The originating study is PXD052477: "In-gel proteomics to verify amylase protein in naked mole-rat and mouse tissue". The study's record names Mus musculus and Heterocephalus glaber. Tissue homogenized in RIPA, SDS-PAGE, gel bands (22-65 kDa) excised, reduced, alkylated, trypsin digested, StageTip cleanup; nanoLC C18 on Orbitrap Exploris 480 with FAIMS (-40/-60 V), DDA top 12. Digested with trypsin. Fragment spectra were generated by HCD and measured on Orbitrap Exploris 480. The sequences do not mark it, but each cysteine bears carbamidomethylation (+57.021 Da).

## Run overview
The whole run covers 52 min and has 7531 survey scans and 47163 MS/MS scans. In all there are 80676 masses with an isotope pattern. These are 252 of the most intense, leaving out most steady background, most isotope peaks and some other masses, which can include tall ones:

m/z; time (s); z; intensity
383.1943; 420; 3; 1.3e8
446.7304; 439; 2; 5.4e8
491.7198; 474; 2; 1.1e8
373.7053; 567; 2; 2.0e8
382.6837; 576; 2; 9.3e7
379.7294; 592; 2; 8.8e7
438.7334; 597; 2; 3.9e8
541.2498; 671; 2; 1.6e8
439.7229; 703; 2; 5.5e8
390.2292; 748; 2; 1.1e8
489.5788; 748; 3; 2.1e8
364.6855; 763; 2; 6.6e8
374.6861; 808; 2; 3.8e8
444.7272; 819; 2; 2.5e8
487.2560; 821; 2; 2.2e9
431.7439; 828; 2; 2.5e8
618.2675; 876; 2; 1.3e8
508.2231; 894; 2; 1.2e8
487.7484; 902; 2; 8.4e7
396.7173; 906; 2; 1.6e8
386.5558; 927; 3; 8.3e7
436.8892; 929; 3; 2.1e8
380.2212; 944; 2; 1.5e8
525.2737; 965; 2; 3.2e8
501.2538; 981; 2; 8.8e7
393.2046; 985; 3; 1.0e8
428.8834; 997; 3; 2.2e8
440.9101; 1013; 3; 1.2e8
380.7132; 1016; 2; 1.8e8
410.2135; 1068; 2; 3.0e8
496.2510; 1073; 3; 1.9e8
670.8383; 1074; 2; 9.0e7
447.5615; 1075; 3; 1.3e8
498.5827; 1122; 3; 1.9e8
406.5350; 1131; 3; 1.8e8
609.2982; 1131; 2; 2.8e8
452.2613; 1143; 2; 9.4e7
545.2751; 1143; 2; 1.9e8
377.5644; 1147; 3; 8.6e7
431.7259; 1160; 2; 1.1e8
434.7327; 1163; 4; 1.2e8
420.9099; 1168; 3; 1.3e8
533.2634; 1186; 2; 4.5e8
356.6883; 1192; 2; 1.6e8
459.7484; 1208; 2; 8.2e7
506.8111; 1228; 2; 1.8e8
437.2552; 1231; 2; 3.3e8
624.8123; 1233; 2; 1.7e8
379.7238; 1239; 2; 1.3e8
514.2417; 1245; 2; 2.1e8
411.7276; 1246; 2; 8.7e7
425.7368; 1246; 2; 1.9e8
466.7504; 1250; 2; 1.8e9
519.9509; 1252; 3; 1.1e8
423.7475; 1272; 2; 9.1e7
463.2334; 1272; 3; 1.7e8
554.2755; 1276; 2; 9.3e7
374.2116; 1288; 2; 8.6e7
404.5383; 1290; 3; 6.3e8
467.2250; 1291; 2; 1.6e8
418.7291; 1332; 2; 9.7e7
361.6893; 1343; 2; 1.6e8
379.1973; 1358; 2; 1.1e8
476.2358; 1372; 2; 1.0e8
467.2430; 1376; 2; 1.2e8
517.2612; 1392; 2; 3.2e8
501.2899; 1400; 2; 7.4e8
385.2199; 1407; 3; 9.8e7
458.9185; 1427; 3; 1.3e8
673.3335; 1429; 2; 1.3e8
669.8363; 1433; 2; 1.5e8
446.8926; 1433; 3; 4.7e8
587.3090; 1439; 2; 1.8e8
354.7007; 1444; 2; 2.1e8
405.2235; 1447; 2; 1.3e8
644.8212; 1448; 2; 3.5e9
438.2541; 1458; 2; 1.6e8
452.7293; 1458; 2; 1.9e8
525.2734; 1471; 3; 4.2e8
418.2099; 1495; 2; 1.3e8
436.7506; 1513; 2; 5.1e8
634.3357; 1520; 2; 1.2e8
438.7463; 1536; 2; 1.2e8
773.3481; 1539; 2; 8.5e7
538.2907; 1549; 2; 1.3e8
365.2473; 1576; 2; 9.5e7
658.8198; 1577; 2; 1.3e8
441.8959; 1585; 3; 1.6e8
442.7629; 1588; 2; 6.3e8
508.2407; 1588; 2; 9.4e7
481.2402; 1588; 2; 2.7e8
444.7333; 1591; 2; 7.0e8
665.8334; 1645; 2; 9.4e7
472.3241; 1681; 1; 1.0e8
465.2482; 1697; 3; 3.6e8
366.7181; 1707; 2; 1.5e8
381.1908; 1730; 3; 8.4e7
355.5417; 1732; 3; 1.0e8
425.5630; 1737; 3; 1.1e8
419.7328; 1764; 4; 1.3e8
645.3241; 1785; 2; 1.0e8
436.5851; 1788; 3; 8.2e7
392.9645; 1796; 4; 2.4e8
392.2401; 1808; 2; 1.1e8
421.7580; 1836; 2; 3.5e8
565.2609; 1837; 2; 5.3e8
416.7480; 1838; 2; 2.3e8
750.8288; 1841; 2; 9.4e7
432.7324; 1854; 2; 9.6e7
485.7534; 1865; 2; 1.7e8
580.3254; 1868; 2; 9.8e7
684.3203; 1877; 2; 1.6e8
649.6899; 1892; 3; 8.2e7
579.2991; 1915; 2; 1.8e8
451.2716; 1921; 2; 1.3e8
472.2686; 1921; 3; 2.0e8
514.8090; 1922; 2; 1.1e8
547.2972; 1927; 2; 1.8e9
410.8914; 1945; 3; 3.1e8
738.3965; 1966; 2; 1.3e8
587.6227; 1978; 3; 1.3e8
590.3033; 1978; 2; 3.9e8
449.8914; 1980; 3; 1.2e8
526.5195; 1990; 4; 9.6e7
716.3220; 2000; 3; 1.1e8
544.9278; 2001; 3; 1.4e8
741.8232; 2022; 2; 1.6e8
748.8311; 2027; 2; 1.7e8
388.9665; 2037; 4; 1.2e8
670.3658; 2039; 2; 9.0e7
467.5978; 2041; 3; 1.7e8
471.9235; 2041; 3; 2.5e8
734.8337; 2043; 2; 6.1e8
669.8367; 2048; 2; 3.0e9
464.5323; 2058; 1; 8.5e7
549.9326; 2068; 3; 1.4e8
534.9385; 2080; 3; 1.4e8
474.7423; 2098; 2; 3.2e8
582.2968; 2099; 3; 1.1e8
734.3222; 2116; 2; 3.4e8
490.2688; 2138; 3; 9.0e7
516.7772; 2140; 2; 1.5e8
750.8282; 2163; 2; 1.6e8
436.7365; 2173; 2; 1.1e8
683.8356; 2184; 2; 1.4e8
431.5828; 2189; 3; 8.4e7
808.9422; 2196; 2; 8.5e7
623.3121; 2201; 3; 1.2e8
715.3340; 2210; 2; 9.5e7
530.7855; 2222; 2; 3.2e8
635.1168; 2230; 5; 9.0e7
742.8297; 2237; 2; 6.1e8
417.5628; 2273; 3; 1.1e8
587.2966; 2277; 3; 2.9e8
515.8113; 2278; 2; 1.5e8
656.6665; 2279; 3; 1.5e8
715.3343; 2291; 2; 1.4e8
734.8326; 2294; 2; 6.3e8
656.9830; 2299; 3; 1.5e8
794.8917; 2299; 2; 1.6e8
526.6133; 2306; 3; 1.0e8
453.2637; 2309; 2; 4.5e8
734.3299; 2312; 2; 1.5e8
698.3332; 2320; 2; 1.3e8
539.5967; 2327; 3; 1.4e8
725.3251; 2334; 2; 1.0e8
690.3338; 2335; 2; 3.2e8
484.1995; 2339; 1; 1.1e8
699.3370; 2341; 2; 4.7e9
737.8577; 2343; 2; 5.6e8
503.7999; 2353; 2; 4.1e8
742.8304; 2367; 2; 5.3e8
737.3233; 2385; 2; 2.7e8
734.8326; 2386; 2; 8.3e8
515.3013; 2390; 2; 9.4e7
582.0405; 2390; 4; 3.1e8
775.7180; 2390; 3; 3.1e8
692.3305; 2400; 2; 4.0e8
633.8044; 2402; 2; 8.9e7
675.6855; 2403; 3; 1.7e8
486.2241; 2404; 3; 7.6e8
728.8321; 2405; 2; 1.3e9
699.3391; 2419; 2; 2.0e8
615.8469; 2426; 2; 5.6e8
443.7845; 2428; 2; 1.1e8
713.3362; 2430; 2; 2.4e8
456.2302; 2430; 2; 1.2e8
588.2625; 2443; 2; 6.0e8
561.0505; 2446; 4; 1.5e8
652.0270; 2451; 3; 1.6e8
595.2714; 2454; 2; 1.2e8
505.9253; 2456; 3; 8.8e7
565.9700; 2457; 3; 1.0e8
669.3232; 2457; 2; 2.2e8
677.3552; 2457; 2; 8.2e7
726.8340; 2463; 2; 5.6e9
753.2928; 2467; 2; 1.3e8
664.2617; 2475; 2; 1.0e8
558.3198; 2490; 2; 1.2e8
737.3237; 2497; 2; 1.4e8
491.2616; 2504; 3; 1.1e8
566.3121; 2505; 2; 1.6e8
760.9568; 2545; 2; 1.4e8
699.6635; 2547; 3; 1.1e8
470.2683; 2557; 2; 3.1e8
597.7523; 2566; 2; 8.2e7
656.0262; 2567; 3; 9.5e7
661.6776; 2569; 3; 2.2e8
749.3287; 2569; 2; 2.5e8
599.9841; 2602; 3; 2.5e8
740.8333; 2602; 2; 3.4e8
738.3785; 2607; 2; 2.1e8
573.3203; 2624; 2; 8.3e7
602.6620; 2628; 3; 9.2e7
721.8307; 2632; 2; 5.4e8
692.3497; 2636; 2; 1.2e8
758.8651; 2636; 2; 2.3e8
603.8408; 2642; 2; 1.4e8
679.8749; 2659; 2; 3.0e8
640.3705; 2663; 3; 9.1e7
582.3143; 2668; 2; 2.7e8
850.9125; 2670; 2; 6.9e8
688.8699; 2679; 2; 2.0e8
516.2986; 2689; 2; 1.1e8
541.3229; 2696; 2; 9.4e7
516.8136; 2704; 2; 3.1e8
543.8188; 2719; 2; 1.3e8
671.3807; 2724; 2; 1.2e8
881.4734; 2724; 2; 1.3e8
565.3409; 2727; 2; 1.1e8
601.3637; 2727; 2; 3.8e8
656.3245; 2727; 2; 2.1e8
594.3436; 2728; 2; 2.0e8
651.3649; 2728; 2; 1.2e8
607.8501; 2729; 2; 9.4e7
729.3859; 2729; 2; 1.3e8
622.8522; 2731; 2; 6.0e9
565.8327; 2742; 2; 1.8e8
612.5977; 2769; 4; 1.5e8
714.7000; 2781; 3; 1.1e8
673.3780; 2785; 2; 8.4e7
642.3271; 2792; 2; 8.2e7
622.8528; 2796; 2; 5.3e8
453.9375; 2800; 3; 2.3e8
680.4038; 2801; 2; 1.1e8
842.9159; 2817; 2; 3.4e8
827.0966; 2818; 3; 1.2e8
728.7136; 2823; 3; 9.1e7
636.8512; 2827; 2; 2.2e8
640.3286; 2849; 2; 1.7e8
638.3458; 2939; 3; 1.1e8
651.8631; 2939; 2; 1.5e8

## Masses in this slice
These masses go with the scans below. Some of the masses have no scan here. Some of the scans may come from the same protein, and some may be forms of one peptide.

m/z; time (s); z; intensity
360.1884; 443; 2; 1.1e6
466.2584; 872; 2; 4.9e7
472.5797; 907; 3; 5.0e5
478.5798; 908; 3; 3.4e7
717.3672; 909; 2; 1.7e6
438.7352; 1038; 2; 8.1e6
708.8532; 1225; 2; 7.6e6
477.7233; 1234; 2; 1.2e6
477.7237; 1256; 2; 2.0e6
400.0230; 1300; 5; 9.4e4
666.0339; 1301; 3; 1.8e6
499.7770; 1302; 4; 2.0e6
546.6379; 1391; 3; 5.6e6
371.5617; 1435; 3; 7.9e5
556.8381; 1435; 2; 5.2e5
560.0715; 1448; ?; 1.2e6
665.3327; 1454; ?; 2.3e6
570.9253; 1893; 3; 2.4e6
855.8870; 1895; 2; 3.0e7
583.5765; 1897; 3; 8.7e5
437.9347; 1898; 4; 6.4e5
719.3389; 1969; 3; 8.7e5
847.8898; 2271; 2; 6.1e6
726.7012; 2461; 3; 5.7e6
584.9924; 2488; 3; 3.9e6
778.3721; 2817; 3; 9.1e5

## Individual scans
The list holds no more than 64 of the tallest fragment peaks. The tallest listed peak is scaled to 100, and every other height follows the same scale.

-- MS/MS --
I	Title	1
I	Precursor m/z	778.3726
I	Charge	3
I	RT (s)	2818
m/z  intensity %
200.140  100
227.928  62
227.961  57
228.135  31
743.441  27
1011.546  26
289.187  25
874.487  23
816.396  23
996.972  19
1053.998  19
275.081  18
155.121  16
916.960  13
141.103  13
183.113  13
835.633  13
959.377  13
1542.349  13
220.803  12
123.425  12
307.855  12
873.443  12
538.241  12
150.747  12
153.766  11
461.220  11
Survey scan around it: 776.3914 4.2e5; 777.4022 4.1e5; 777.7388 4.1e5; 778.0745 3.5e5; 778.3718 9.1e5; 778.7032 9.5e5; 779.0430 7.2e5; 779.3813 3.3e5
Best candidate: NINCSIEESFQHMGGVLQAAK
Match confidence: probable, 90%
Source protein: Hydroxymethylglutaryl-CoA lyase, mitochondrial (Hmgcl, G5BHY0, Heterocephalus glaber)
Explained peaks:
200.140 → a_2
228.135 → b_2
275.081 → int. NC
289.187 → y_3
743.441 → y_8
816.396 → y_15^2+
874.487 → y_9
1011.546 → y_10

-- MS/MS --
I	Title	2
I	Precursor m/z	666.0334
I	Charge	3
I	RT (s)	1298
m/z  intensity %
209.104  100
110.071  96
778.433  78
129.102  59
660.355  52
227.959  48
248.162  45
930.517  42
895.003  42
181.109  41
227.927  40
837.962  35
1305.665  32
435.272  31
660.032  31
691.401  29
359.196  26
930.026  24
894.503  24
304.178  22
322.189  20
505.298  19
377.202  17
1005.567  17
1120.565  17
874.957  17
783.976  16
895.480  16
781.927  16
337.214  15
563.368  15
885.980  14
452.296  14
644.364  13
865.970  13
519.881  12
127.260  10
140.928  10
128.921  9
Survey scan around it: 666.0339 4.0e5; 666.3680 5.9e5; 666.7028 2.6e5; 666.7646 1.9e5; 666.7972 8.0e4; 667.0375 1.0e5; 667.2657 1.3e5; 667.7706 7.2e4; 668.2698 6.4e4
Best candidate: HALLKQGQDNLSSVKETK
Match confidence: confident, 99%
Source protein: Endoplasmic reticulum resident protein 29 (ERP29, A0A0P6J356, Heterocephalus glaber)
Explained peaks:
110.071 → H immonium
129.102 → y_1-H2O
181.109 → a_2
209.104 → b_2
248.162 → y_2
304.178 → b_3-H2O
322.189 → b_3
337.214 → b_6-H2O^2+
359.196 → y_3-H2O
377.202 → y_3
435.272 → b_4
505.298 → y_4
563.368 → b_5
660.032 → parent-H2O^3+
660.355 → parent-NH3^3+
691.401 → y_6
778.433 → y_7
837.962 → y_15^2+
865.970 → b_16-H2O^2+
874.957 → b_16^2+
885.980 → y_16-NH3^2+
894.503 → y_16^2+
895.003 → y_16^2+ isotope
930.026 → y_17^2+
1005.567 → y_9
1305.665 → y_12

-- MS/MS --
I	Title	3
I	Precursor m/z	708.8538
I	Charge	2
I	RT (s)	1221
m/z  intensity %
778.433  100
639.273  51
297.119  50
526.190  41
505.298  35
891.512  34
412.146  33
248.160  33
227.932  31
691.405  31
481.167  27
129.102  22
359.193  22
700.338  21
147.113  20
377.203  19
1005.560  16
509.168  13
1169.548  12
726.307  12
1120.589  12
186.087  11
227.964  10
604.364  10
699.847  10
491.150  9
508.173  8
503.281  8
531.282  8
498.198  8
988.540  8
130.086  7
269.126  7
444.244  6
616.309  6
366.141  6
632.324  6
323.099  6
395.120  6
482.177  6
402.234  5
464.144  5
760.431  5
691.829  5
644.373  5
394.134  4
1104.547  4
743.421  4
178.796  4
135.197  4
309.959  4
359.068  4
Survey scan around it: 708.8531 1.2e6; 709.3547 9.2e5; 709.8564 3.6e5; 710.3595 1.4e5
Compared with scan 2, this peptide measures about 579.39 Da lighter. Recurring here: that scan's y_2, y_3, y_4, y_6, y_7 and y_9.
Best candidate: (-17.03)-QGQDNLSSVKETK
Match confidence: confident, 99%
Source protein: Endoplasmic reticulum resident protein 29 (ERP29, A0A0P6J356, Heterocephalus glaber)
Explained peaks:
129.102 → y_1-H2O
130.086 → y_1-NH3
147.113 → y_1
186.087 → int. GQ
248.160 → y_2
269.126 → a_3
297.119 → b_3
359.193 → y_3-H2O
377.203 → y_3
394.134 → b_4-H2O
395.120 → b_4-NH3
402.234 → int. SSVK
412.146 → b_4
444.244 → int. SVKE
498.198 → a_5
503.281 → y_9^2+
505.298 → y_4
508.173 → b_5-H2O
509.168 → b_5-NH3
526.190 → b_5
604.364 → y_5
616.309 → y_11-NH3^2+
639.273 → b_6
691.405 → y_6
699.847 → parent-H2O^2+
700.338 → parent-NH3^2+
726.307 → b_7
778.433 → y_7
891.512 → y_8
988.540 → y_9-NH3
1005.560 → y_9
1120.589 → y_10
1169.548 → b_11

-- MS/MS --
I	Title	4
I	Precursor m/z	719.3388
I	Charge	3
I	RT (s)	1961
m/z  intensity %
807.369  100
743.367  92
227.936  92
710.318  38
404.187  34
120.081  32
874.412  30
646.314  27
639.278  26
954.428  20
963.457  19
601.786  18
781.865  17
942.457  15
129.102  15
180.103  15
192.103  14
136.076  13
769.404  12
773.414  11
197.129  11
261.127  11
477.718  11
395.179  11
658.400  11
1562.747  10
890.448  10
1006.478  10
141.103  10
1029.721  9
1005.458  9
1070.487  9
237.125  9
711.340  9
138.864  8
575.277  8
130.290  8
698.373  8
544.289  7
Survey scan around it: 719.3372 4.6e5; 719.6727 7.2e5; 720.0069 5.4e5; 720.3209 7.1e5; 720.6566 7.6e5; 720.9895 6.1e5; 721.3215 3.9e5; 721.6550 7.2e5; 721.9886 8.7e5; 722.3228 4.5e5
Best candidate: IM(+15.99)GKVLDQGEDFPATEM(+15.99)SR
Match confidence: probable, 90%
Source protein: Endoplasmic reticulum resident protein 29 (ERP29, A0A0P6J356, Heterocephalus glaber)
Explained peaks:
120.081 → F immonium
197.129 → b_2-CH4SO
261.127 → b_2
395.179 → y_7-H2O^2+
404.187 → y_7^2+
477.718 → y_8^2+
575.277 → y_5-CH4SO
601.786 → b_11^2+
639.278 → y_5
646.314 → y_6-CH4SO
658.400 → b_6
710.318 → y_6
743.367 → y_7-CH4SO
773.414 → b_7
807.369 → y_7
874.412 → b_16^2+
954.428 → y_8
1005.458 → y_9-CH4SO

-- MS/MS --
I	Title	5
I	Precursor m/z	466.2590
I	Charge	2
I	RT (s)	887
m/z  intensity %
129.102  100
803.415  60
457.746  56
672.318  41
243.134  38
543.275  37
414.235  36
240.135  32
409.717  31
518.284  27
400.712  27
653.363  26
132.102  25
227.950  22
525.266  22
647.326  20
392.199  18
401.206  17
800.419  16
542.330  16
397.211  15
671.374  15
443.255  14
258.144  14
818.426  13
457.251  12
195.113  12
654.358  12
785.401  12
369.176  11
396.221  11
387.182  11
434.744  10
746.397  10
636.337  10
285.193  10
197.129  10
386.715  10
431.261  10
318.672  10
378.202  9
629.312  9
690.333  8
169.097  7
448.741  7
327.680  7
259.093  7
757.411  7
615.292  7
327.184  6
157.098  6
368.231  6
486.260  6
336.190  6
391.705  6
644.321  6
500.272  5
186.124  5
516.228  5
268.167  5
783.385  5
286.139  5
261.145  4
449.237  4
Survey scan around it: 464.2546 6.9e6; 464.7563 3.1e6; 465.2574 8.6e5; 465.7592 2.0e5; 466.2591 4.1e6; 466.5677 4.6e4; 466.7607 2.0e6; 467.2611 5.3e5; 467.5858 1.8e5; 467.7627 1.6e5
Best candidate: KGVEKEEL
Match confidence: confident, 99%
Source protein: Endoplasmic reticulum resident protein 29 (ERP29, A0A0P6J356, Heterocephalus glaber)
Explained peaks:
129.102 → int. GV-CO
132.102 → y_1
157.098 → int. GV
169.097 → b_2-NH3
186.124 → b_2
240.135 → int. EK-H2O
243.134 → y_2-H2O
258.144 → int. EK
259.093 → int. EE
261.145 → y_2
268.167 → b_3-NH3
285.193 → b_3
286.139 → int. GVE
327.184 → b_6-H2O^2+
327.680 → b_6-NH3^2+
336.190 → b_6^2+
391.705 → b_7-H2O^2+
392.199 → b_7-NH3^2+
396.221 → b_4-H2O
397.211 → b_4-NH3
400.712 → b_7^2+
414.235 → b_4
457.251 → parent-H2O^2+
457.746 → parent-NH3^2+
486.260 → int. VEKE
500.272 → y_4-H2O
516.228 → int. EKEE
518.284 → y_4
542.330 → b_5
629.312 → y_5-H2O
647.326 → y_5
653.363 → b_6-H2O
671.374 → b_6
746.397 → y_6
783.385 → b_7-NH3
785.401 → y_7-H2O
800.419 → b_7
803.415 → y_7

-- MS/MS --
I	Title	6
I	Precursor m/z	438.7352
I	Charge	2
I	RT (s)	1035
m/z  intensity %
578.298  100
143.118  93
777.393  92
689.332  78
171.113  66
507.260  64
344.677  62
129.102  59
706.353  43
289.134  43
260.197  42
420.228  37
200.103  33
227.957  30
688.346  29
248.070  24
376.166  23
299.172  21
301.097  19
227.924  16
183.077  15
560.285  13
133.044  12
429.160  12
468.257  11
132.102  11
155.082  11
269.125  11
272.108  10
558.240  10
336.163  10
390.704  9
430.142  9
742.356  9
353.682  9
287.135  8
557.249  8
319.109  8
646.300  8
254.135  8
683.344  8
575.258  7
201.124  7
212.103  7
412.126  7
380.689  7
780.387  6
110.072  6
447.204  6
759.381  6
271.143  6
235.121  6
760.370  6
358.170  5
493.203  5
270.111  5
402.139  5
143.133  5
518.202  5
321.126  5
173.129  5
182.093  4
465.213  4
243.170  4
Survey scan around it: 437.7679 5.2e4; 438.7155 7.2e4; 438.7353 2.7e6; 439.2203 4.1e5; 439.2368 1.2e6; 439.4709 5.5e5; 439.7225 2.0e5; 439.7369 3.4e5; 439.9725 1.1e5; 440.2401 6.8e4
Best candidate: VAQASCKL
Match confidence: confident, 99%
Source protein: Hydroxymethylglutaryl-CoA lyase, mitochondrial (Hmgcl, G5BHY0, Heterocephalus glaber)
Explained peaks:
132.102 → y_1
133.044 → C(cam) immonium
143.118 → a_2
171.113 → b_2
200.103 → int. AQ
243.170 → y_2-NH3
248.070 → int. SC
254.135 → y_4^2+
260.197 → y_2
269.125 → int. QAS-H2O
287.135 → int. QAS
289.134 → int. CK
299.172 → b_3
301.097 → int. ASC-H2O
319.109 → int. ASC
344.677 → y_6-H2O^2+
353.682 → y_6^2+
358.170 → int. AQAS
376.166 → int. SCK
380.689 → y_7-NH3^2+
420.228 → y_3
447.204 → int. ASCK
507.260 → y_4
560.285 → y_5-H2O
578.298 → y_5
688.346 → y_6-H2O
689.332 → y_6-NH3
706.353 → y_6
759.381 → y_7-H2O
760.370 → y_7-NH3
777.393 → y_7

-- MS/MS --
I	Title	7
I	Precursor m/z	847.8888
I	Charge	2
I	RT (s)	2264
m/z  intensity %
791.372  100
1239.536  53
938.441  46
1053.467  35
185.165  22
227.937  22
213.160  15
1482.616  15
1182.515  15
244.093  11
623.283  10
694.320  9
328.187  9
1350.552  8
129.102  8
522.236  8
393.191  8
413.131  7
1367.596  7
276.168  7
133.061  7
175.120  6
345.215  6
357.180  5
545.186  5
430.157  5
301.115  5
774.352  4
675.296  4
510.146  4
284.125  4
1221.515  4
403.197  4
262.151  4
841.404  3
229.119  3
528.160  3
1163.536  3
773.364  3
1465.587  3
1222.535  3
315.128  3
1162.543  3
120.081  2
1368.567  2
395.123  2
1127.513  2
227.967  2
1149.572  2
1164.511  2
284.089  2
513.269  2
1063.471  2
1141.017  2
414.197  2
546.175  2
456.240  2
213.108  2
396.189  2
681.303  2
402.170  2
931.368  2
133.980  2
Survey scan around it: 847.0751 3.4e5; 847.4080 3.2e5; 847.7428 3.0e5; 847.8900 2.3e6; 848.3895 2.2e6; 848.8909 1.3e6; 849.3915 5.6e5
Best candidate: VLDQGEDFPATEMSR
Match confidence: confident, 99%
Source protein: Endoplasmic reticulum resident protein 29 (ERP29, A0A0P6J356, Heterocephalus glaber)
Explained peaks:
120.081 → F immonium
175.120 → y_1
185.165 → a_2
213.160 → b_2
229.119 → int. LD
244.093 → int. DQ
262.151 → y_2
301.115 → int. DQG
315.128 → int. QGE
328.187 → b_3
357.180 → int. LDQ
393.191 → y_3
396.189 → y_7^2+
414.197 → int. LDQG
430.157 → int. DQGE
513.269 → b_5
522.236 → y_4
623.283 → y_5
675.296 → y_12-H2O^2+
694.320 → y_6
773.364 → y_7-H2O
774.352 → y_7-NH3
791.372 → y_7
938.441 → y_8
1053.467 → y_9
1164.511 → y_10-H2O
1182.515 → y_10
1221.515 → y_11-H2O
1239.536 → y_11
1350.552 → y_12-NH3
1367.596 → y_12
1465.587 → y_13-NH3
1482.616 → y_13

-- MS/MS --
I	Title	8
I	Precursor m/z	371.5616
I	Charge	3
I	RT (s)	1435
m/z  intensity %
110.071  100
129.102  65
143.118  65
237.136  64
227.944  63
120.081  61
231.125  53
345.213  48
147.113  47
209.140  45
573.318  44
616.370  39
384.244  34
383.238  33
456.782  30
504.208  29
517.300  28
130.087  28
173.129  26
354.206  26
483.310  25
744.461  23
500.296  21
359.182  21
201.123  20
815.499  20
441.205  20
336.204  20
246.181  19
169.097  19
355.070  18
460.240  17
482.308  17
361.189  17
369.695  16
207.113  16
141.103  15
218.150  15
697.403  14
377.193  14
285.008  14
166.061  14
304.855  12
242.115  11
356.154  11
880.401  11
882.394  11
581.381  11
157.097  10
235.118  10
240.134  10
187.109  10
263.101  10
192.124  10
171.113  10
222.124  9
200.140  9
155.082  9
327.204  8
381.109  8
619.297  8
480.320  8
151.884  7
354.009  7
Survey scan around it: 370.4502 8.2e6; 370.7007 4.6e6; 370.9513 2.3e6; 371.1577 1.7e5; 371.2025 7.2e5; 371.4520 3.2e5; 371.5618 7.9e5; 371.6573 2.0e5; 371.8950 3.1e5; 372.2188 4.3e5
Best candidate: ISPAKVAEVAK
Match confidence: confident, 99%
Source protein: Hydroxymethylglutaryl-CoA lyase, mitochondrial (Hmgcl, G5BHY0, Heterocephalus glaber)
Explained peaks:
129.102 → y_1-H2O
130.087 → y_1-NH3
147.113 → y_1
173.129 → a_2
200.140 → y_2-H2O
201.123 → b_2
218.150 → y_2
304.855 → y_9^3+
456.782 → y_9^2+
500.296 → y_10^2+
517.300 → y_5
616.370 → y_6
744.461 → y_7
815.499 → y_8

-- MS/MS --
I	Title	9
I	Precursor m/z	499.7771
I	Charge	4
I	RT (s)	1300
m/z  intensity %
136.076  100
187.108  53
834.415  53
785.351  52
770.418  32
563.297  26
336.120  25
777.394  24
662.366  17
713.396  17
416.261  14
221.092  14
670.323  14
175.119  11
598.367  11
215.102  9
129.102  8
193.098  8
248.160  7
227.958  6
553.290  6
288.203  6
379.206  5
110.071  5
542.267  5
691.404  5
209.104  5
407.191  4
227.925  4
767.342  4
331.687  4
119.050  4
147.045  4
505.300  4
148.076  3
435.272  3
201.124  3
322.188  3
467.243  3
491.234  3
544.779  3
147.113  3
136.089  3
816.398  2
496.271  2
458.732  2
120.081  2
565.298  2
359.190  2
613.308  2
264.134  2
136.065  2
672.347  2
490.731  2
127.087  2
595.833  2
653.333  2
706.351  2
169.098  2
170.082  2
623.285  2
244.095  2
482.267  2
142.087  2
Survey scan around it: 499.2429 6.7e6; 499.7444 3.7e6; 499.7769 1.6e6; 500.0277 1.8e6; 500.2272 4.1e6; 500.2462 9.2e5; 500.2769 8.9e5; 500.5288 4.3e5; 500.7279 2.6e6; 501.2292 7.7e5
The same neutral mass as scan 2, at another charge and at about the same time. The peaks in common include that scan's b_2, b_3, b_4, y_2, y_4 and y_6.
Best candidate: HALLKQGQDNLSSVKETK
Match confidence: probable, 90%
Source protein: Endoplasmic reticulum resident protein 29 (ERP29, A0A0P6J356, Heterocephalus glaber)
Explained peaks:
110.071 → H immonium
129.102 → y_1-H2O
147.113 → y_1
209.104 → b_2
248.160 → y_2
322.188 → b_3
359.190 → y_3-H2O
435.272 → b_4
496.271 → b_9^2+
505.300 → y_4
544.779 → b_10-NH3^2+
553.290 → b_10^2+
653.333 → y_12^2+
691.404 → y_6
Further peaks fit a co-eluting peptide: YGDVM(+15.99)QIR, 2+, precursor 499.24. Ions: y_1 175.119, b_2 221.092, y_2 288.203, b_3 336.120, y_3 416.261, y_4 563.297, y_5 662.366, y_6 777.394, y_7 834.415

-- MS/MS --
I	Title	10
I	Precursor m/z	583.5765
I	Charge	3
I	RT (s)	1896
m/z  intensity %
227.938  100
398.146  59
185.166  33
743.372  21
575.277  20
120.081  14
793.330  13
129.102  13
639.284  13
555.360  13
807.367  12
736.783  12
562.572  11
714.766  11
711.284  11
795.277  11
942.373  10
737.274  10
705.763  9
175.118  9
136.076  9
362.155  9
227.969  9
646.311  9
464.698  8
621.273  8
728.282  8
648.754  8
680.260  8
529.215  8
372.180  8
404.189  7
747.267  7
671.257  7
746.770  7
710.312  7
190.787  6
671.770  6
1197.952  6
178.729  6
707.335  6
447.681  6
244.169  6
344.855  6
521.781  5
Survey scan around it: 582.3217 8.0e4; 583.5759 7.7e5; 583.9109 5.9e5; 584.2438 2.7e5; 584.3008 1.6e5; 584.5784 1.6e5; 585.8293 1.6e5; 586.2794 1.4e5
Relative to scan 4, the neutral mass is about 407.29 Da lighter. Recurring here: scan 4's y_5, y_6, y_7 and y_7^2+.
Best candidate: VLDQGEDFPATEM(+15.99)SR with a potassium ion in place of a proton (+37.956 Da); the site is not settled
Match confidence: probable, 90%
Source protein: Endoplasmic reticulum resident protein 29 (ERP29, A0A0P6J356, Heterocephalus glaber)
Explained peaks:
120.081 → F immonium
175.118 → y_1
185.166 → a_2
404.189 → y_7^2+
575.277 → y_5-CH4SO
621.273 → y_5-H2O
639.284 → y_5
680.260 → b_6
710.312 → y_6
711.284 → y_12^2+
743.372 → y_7-CH4SO
795.277 → b_7
807.367 → y_7
942.373 → b_8

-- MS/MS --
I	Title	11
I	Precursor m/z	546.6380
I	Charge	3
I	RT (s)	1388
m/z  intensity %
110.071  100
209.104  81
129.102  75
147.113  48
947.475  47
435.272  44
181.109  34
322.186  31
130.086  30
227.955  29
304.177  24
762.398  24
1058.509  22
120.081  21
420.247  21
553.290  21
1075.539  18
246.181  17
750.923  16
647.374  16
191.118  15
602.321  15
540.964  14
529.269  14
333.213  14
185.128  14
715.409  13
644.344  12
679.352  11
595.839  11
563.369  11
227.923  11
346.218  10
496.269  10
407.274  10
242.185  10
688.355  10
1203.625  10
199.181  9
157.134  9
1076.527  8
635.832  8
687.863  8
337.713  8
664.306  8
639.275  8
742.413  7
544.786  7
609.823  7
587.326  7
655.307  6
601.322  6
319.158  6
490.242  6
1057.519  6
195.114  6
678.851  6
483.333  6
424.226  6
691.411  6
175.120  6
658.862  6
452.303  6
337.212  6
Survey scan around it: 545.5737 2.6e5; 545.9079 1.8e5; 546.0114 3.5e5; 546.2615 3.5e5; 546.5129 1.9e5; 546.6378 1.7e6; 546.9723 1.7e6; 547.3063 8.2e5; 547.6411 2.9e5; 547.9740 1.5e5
Compared with scan 2, the neutral mass is about 358.19 Da lighter. The peaks in common include scan 2's b_2, b_3, b_4 and b_5. Moved by the same mass: scan 2's y_4 to 147.113 (y_1 here), y_6 to 333.213 (y_3 here), y_7 to 420.247 (y_4 here), y_9 to 647.374 (y_6 here), y_12 to 947.475 (y_9 here).
Best candidate: HALLKQGQDNLSSVK
Match confidence: confident, 99%
Source protein: Endoplasmic reticulum resident protein 29 (ERP29, A0A0P6J356, Heterocephalus glaber)
Explained peaks:
110.071 → H immonium
129.102 → y_1-H2O
130.086 → y_1-NH3
147.113 → y_1
157.134 → int. AL-CO
181.109 → a_2
185.128 → int. AL
209.104 → b_2
242.185 → int. LK
246.181 → y_2
304.177 → b_3-H2O
322.186 → b_3
333.213 → y_3
337.212 → b_6-H2O^2+
346.218 → b_6^2+
407.274 → a_4
420.247 → y_4
435.272 → b_4
483.333 → int. LLKQ
496.269 → b_9^2+
529.269 → y_10-H2O^2+
540.964 → parent-NH3^3+
544.786 → b_10-NH3^2+
553.290 → b_10^2+
563.369 → b_5
601.322 → b_11-NH3^2+
602.321 → y_11^2+
644.344 → b_12-H2O^2+
647.374 → y_6
658.862 → y_12^2+
687.863 → b_13-H2O^2+
688.355 → b_13-NH3^2+
715.409 → y_13^2+
742.413 → y_14-NH3^2+
750.923 → y_14^2+
762.398 → y_7
947.475 → y_9
1057.519 → y_10-H2O
1058.509 → y_10-NH3
1075.539 → y_10
1203.625 → y_11

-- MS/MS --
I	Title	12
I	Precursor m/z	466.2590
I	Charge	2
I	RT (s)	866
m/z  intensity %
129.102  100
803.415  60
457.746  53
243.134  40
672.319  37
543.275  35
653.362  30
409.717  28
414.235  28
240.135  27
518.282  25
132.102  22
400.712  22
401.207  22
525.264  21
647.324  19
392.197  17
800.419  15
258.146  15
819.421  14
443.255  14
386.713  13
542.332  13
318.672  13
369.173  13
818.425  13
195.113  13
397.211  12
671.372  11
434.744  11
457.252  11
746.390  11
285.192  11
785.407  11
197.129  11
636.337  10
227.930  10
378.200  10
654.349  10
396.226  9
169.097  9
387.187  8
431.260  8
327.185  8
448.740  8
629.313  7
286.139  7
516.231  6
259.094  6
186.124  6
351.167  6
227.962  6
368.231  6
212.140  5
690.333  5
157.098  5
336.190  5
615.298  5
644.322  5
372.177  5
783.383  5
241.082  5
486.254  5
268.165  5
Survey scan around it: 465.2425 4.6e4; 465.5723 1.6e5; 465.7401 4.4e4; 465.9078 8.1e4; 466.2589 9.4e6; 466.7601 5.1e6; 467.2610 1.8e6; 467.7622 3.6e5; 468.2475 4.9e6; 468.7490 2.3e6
Same precursor as scan 5 and at about the same time. Shared peaks include scan 5's b_6^2+, b_7, b_7^2+, y_1, y_4, y_5, y_6 and y_7.
Best candidate: KGVEKEEL
Match confidence: confident, 99%
Source protein: Endoplasmic reticulum resident protein 29 (ERP29, A0A0P6J356, Heterocephalus glaber)
Explained peaks:
129.102 → int. GV-CO
132.102 → y_1
157.098 → int. GV
169.097 → b_2-NH3
186.124 → b_2
240.135 → int. EK-H2O
241.082 → int. EE-H2O
243.134 → y_2-H2O
258.146 → int. EK
259.094 → int. EE
268.165 → b_3-NH3
285.192 → b_3
286.139 → int. GVE
327.185 → b_6-H2O^2+
336.190 → b_6^2+
372.177 → y_3-H2O
387.187 → int. EKE
392.197 → b_7-NH3^2+
396.226 → b_4-H2O
397.211 → b_4-NH3
400.712 → b_7^2+
414.235 → b_4
457.252 → parent-H2O^2+
457.746 → parent-NH3^2+
486.254 → int. VEKE
516.231 → int. EKEE
518.282 → y_4
542.332 → b_5
629.313 → y_5-H2O
647.324 → y_5
653.362 → b_6-H2O
654.349 → b_6-NH3
671.372 → b_6
746.390 → y_6
783.383 → b_7-NH3
785.407 → y_7-H2O
800.419 → b_7
803.415 → y_7

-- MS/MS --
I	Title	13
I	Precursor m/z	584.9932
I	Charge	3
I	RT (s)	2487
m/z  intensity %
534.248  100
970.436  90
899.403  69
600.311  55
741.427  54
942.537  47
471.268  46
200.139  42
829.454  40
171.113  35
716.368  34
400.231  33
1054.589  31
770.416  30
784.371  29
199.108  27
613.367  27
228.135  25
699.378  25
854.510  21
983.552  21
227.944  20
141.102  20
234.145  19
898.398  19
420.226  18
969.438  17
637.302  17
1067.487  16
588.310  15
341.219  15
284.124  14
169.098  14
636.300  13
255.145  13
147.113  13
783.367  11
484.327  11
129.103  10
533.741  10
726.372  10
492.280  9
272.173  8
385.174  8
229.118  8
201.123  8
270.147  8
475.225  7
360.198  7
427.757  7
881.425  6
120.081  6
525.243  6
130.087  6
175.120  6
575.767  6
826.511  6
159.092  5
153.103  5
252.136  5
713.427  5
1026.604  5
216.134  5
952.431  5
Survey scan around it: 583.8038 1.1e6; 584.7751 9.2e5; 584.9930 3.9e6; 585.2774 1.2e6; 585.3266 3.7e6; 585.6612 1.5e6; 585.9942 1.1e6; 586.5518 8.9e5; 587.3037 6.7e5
Best candidate: RLTLEQLEAVEAGAPR
Match confidence: confident, 99%
Source protein: U8 snoRNA-decapping enzyme (NUDT16, G5AM72, Heterocephalus glaber)
Explained peaks:
175.120 → y_1
255.145 → y_2-NH3
272.173 → y_2
400.231 → y_4
427.757 → b_7^2+
471.268 → y_5
484.327 → b_4
492.280 → b_8^2+
600.311 → y_6
613.367 → b_5
699.378 → y_7
713.427 → a_6
741.427 → b_6
770.416 → y_8
826.511 → a_7
854.510 → b_7
983.552 → b_8
1054.589 → b_9

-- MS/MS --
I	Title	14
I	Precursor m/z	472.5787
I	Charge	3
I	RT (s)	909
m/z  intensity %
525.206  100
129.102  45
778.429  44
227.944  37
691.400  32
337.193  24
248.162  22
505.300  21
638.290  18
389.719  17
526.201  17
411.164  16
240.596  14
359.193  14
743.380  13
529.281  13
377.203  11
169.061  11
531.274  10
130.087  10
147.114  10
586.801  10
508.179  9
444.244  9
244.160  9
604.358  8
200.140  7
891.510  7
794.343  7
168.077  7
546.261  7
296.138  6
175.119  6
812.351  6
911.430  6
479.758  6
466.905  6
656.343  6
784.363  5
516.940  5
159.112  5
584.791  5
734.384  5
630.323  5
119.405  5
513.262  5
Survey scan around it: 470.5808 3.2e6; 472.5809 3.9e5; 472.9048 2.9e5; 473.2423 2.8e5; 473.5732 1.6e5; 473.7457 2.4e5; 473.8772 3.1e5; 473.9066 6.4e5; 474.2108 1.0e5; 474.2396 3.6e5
Relative to scan 3, the neutral mass is about 0.98 Da lighter. Recurring here: that scan's y_1, y_2, y_3, y_4, y_5, y_6, y_7 and y_8. Shifted by that mass: that scan's b_4 to 411.164, b_5 to 525.206, b_6 to 638.290.
Best candidate: QGQD(-18.01)NLSSVKETK
Match confidence: probable, 85%
Next best: anything else, unlikely, 15%
Source protein: Endoplasmic reticulum resident protein 29 (ERP29, A0A0P6J356, Heterocephalus glaber)
Explained peaks:
129.102 → y_1-H2O
130.087 → y_1-NH3
147.114 → y_1
168.077 → b_2-H2O
169.061 → b_2-NH3
248.162 → y_2
296.138 → b_3-H2O
337.193 → y_6-H2O^2+
359.193 → y_3-H2O
377.203 → y_3
389.719 → y_7^2+
411.164 → b_4
444.244 → int. SVKE
466.905 → parent-NH3^3+
505.300 → y_4
508.179 → b_5-NH3
525.206 → b_5
584.791 → b_11^2+
604.358 → y_5
638.290 → b_6
691.400 → y_6
778.429 → y_7
784.363 → a_8
794.343 → b_8-H2O
812.351 → b_8
891.510 → y_8
911.430 → b_9

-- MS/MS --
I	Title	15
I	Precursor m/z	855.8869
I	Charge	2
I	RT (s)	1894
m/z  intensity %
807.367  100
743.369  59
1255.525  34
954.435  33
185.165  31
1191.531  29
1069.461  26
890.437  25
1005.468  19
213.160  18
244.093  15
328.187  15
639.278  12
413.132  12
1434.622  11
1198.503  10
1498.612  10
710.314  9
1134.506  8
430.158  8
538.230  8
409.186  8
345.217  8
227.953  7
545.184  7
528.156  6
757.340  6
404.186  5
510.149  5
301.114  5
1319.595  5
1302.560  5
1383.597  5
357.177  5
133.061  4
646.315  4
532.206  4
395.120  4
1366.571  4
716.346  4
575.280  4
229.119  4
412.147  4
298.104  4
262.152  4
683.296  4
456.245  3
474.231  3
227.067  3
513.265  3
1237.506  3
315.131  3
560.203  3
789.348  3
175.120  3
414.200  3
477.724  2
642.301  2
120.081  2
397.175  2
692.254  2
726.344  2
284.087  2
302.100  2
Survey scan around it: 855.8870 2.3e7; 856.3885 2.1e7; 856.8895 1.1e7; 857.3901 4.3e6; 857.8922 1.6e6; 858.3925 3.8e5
Against scan 7, the neutral mass is about 16.00 Da heavier. Recurring here: that scan's b_2, b_3, b_5, y_1 and y_2. Moved by the same mass: that scan's y_3 to 409.186, y_4 to 538.230, y_5 to 639.278, y_6 to 710.314, y_7 to 807.367.
Best candidate: VLDQGEDFPATEM(+15.99)SR
Match confidence: confident, 99%
Source protein: Endoplasmic reticulum resident protein 29 (ERP29, A0A0P6J356, Heterocephalus glaber)
Explained peaks:
120.081 → F immonium
175.120 → y_1
185.165 → a_2
213.160 → b_2
229.119 → int. LD
244.093 → int. DQ
262.152 → y_2
284.087 → int. GED-H2O
301.114 → int. DQG
302.100 → int. GED
315.131 → int. QGE
328.187 → b_3
357.177 → int. LDQ
404.186 → y_7^2+
409.186 → y_3
414.200 → int. LDQG
430.158 → int. DQGE
456.245 → b_4
474.231 → y_4-CH4SO
477.724 → y_8^2+
513.265 → b_5
538.230 → y_4
575.280 → y_5-CH4SO
639.278 → y_5
646.315 → y_6-CH4SO
683.296 → y_12-H2O^2+
710.314 → y_6
743.369 → y_7-CH4SO
757.340 → b_7
807.367 → y_7
890.437 → y_8-CH4SO
954.435 → y_8
1005.468 → y_9-CH4SO
1069.461 → y_9
1134.506 → y_10-CH4SO
1191.531 → y_11-CH4SO
1198.503 → y_10
1237.506 → y_11-H2O
1255.525 → y_11
1383.597 → y_12
1434.622 → y_13-CH4SO
1498.612 → y_13

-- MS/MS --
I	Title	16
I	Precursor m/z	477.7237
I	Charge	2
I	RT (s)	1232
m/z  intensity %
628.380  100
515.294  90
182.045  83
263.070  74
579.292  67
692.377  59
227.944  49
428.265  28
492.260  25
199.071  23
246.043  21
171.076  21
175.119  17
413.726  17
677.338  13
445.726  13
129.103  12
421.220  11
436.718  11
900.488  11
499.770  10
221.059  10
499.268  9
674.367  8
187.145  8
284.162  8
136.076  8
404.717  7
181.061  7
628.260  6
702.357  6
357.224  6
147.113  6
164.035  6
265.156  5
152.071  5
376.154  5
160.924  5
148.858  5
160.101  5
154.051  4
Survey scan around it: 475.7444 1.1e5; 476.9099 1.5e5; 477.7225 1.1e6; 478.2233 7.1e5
Best candidate: DM(+15.99)LSAVM(+15.99)R
Match confidence: confident, 99%
Source protein: Hydroxymethylglutaryl-CoA lyase, mitochondrial (Hmgcl, G5BHY0, Heterocephalus glaber)
Explained peaks:
175.119 → y_1
199.071 → b_2-CH4SO
263.070 → b_2
357.224 → y_3-CH4SO
376.154 → b_3
421.220 → y_3
428.265 → y_4-CH4SO
445.726 → parent-CH4SO^2+
492.260 → y_4
515.294 → y_5-CH4SO
579.292 → y_5
628.380 → y_6-CH4SO
674.367 → y_6-H2O
692.377 → y_6

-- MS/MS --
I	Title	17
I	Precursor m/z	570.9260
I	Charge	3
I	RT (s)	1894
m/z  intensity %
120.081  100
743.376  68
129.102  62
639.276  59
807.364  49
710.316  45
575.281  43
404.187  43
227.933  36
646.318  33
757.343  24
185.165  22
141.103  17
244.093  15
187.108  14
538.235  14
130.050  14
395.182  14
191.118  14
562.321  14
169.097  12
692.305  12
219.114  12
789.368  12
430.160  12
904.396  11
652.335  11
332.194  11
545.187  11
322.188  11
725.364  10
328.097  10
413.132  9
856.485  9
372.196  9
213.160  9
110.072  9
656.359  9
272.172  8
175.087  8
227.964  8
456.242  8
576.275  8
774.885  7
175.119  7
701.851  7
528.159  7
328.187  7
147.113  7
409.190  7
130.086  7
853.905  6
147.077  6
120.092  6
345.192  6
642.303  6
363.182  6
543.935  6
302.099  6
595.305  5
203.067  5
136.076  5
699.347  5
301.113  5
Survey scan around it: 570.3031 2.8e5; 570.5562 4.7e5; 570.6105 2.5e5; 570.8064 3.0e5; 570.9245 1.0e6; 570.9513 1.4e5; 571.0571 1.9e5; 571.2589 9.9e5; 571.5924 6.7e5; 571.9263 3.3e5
Same neutral mass as scan 15, at another charge and at about the same time. The peaks in common include that scan's b_7, y_1, y_3, y_4, y_5, y_6, y_7 and y_7^2+.
Best candidate: VLDQGEDFPATEM(+15.99)SR
Match confidence: confident, 99%
Source protein: Endoplasmic reticulum resident protein 29 (ERP29, A0A0P6J356, Heterocephalus glaber)
Explained peaks:
120.081 → F immonium
141.103 → int. PA-CO
169.097 → int. PA
175.119 → y_1
185.165 → a_2
213.160 → b_2
244.093 → int. DQ
301.113 → int. DQG
302.099 → int. GED
328.187 → b_3
395.182 → y_7-H2O^2+
404.187 → y_7^2+
409.190 → y_3
430.160 → int. DQGE
456.242 → b_4
538.235 → y_4
575.281 → y_5-CH4SO
639.276 → y_5
642.303 → b_6
646.318 → y_6-CH4SO
692.305 → y_12^2+
710.316 → y_6
757.343 → b_7
789.368 → y_7-H2O
807.364 → y_7
904.396 → b_8

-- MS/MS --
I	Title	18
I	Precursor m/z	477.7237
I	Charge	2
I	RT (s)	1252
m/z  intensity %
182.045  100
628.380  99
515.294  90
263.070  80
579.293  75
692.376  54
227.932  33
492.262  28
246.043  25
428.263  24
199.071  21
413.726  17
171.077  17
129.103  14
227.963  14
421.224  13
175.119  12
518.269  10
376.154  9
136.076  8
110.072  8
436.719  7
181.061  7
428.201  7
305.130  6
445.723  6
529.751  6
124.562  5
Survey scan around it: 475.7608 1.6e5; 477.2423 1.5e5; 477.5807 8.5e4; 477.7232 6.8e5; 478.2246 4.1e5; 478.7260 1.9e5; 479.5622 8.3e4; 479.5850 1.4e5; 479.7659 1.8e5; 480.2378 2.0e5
Same precursor as scan 16 and at about the same time. Shared peaks include that scan's b_2, b_3, y_1, y_3, y_4, y_5 and y_6.
Best candidate: DM(+15.99)LSAVM(+15.99)R
Match confidence: confident, 99%
Source protein: Hydroxymethylglutaryl-CoA lyase, mitochondrial (Hmgcl, G5BHY0, Heterocephalus glaber)
Explained peaks:
175.119 → y_1
199.071 → b_2-CH4SO
263.070 → b_2
305.130 → y_2-NH3
376.154 → b_3
421.224 → y_3
428.263 → y_4-CH4SO
445.723 → parent-CH4SO^2+
492.262 → y_4
515.294 → y_5-CH4SO
579.293 → y_5
628.380 → y_6-CH4SO
692.376 → y_6

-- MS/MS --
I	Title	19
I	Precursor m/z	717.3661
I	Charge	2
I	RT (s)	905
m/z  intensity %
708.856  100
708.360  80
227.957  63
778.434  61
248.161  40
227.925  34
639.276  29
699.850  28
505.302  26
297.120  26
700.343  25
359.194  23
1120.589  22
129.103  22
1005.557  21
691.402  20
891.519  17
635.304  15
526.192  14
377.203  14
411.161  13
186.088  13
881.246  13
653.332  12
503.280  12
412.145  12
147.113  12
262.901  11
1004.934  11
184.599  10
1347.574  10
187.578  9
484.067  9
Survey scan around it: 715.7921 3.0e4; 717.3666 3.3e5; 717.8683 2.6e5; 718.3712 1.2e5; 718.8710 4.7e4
Against scan 3, this peptide measures about 17.02 Da heavier. Recurring here: that scan's y_3, y_4, y_6, y_7, y_8, y_9, y_9^2+ and y_10.
Best candidate: QGQDNLSSVKETK
Match confidence: confident, 99%
Source protein: Endoplasmic reticulum resident protein 29 (ERP29, A0A0P6J356, Heterocephalus glaber)
Explained peaks:
129.103 → y_1-H2O
147.113 → y_1
186.088 → b_2
248.161 → y_2
297.120 → b_3-NH3
359.194 → y_3-H2O
377.203 → y_3
411.161 → b_4-H2O
412.145 → b_4-NH3
503.280 → y_9^2+
505.302 → y_4
526.192 → b_5-NH3
635.304 → b_12-H2O^2+
639.276 → b_6-NH3
653.332 → y_12^2+
691.402 → y_6
708.360 → parent-H2O^2+
708.856 → parent-NH3^2+
778.434 → y_7
891.519 → y_8
1005.557 → y_9
1120.589 → y_10

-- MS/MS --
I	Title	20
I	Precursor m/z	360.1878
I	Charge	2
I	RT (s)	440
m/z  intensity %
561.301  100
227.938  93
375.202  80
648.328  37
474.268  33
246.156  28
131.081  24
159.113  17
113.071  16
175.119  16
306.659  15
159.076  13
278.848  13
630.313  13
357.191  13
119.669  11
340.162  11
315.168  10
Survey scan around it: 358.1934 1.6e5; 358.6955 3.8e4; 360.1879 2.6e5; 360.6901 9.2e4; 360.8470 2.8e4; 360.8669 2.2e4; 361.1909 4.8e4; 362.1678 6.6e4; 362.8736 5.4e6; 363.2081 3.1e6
Best candidate: ASSVEAR
Match confidence: confident, 99%
Source protein: Endoplasmic reticulum resident protein 29 (ERP29, A0A0P6J356, Heterocephalus glaber)
Explained peaks:
131.081 → a_2
159.076 → b_2
175.119 → y_1
246.156 → y_2
357.191 → y_3-H2O
375.202 → y_3
474.268 → y_4
561.301 → y_5
630.313 → y_6-H2O
648.328 → y_6

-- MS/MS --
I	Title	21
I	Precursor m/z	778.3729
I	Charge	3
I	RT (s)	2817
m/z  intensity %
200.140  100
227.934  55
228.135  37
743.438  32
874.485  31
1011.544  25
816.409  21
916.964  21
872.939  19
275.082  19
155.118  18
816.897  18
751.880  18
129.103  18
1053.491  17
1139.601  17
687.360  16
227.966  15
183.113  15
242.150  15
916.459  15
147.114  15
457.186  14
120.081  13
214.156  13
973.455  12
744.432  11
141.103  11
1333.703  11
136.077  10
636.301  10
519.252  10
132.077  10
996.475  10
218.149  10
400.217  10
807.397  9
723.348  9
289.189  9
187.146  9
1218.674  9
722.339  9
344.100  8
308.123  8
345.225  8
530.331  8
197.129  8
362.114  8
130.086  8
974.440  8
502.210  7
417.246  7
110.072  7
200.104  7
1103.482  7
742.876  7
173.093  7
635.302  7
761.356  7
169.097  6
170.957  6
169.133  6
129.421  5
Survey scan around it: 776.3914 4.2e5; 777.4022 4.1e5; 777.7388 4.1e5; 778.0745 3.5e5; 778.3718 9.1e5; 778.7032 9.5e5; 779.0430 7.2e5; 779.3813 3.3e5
The same precursor as scan 1 and at about the same time. The peaks in common include that scan's b_2, y_3, y_8, y_9, y_10 and y_15^2+.
Best candidate: NINCSIEESFQHMGGVLQAAK
Match confidence: confident, 99%
Source protein: Hydroxymethylglutaryl-CoA lyase, mitochondrial (Hmgcl, G5BHY0, Heterocephalus glaber)
Explained peaks:
110.072 → H immonium
120.081 → F immonium
129.103 → y_1-H2O
130.086 → y_1-NH3
147.114 → y_1
200.104 → int. QA
200.140 → a_2
214.156 → int. LQ-CO
218.149 → y_2
228.135 → b_2
242.150 → int. LQ
275.082 → int. NC
289.189 → y_3
362.114 → int. NCS
400.217 → y_4-NH3
417.246 → y_4
502.210 → b_4
530.331 → y_5
687.360 → y_13^2+
742.876 → y_14-H2O^2+
743.438 → y_8
751.880 → y_14^2+
807.397 → y_15-H2O^2+
816.409 → y_15^2+
872.939 → y_16^2+
874.485 → y_9
916.459 → y_17^2+
916.964 → y_17^2+ isotope
996.475 → y_18^2+
1011.544 → y_10
1053.491 → y_19^2+
1139.601 → y_11

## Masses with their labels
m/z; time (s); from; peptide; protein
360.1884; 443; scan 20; ASSVEAR; ERP29
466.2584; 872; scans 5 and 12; KGVEKEEL; ERP29
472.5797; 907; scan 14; QGQD(-18.01)NLSSVKETK; ERP29
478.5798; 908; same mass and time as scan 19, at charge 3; QGQDNLSSVKETK; ERP29
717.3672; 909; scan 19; QGQDNLSSVKETK; ERP29
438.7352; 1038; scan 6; VAQASCKL; Hmgcl
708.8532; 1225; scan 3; (-17.03)-QGQDNLSSVKETK; ERP29
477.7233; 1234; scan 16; DM(+15.99)LSAVM(+15.99)R; Hmgcl
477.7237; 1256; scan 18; DM(+15.99)LSAVM(+15.99)R; Hmgcl
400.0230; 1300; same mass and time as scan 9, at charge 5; HALLKQGQDNLSSVKETK; ERP29
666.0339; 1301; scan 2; HALLKQGQDNLSSVKETK; ERP29
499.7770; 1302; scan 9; HALLKQGQDNLSSVKETK; ERP29
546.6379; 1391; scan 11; HALLKQGQDNLSSVK; ERP29
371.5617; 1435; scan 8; ISPAKVAEVAK; Hmgcl
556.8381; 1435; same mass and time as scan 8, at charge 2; ISPAKVAEVAK; Hmgcl
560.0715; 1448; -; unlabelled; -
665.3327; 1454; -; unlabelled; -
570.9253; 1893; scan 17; VLDQGEDFPATEM(+15.99)SR; ERP29
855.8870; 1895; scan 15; VLDQGEDFPATEM(+15.99)SR; ERP29
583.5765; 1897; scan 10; VLDQGEDFPATEM(+15.99)SR with a potassium ion in place of a proton (+37.956 Da); the site is not settled; ERP29
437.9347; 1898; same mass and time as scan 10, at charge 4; VLDQGEDFPATEM(+15.99)SR + a potassium ion in place of a proton (+37.956 Da) (site open); ERP29
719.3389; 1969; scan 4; IM(+15.99)GKVLDQGEDFPATEM(+15.99)SR; ERP29
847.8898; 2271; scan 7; VLDQGEDFPATEMSR; ERP29
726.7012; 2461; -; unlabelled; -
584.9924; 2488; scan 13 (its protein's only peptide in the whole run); RLTLEQLEAVEAGAPR; NUDT16 (rests on one peptide)
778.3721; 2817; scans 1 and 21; NINCSIEESFQHMGGVLQAAK; Hmgcl

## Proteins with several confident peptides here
- Scans 1, 6, 8, 16, 18 and 21: 4 peptides of Hydroxymethylglutaryl-CoA lyase, mitochondrial (Hmgcl, G5BHY0, Heterocephalus glaber). These scans cover residues 138-158, 180-190, 216-223 and 318-325 of its 325 residues.
- Scans 2, 3, 4, 5, 7, 9, 10, 11, 12, 14, 15, 17, 19 and 20: 7 peptides of Endoplasmic reticulum resident protein 29 (ERP29, A0A0P6J356, Heterocephalus glaber). These scans cover residues 171-195, 205-223 and 254-261 of its 261 residues.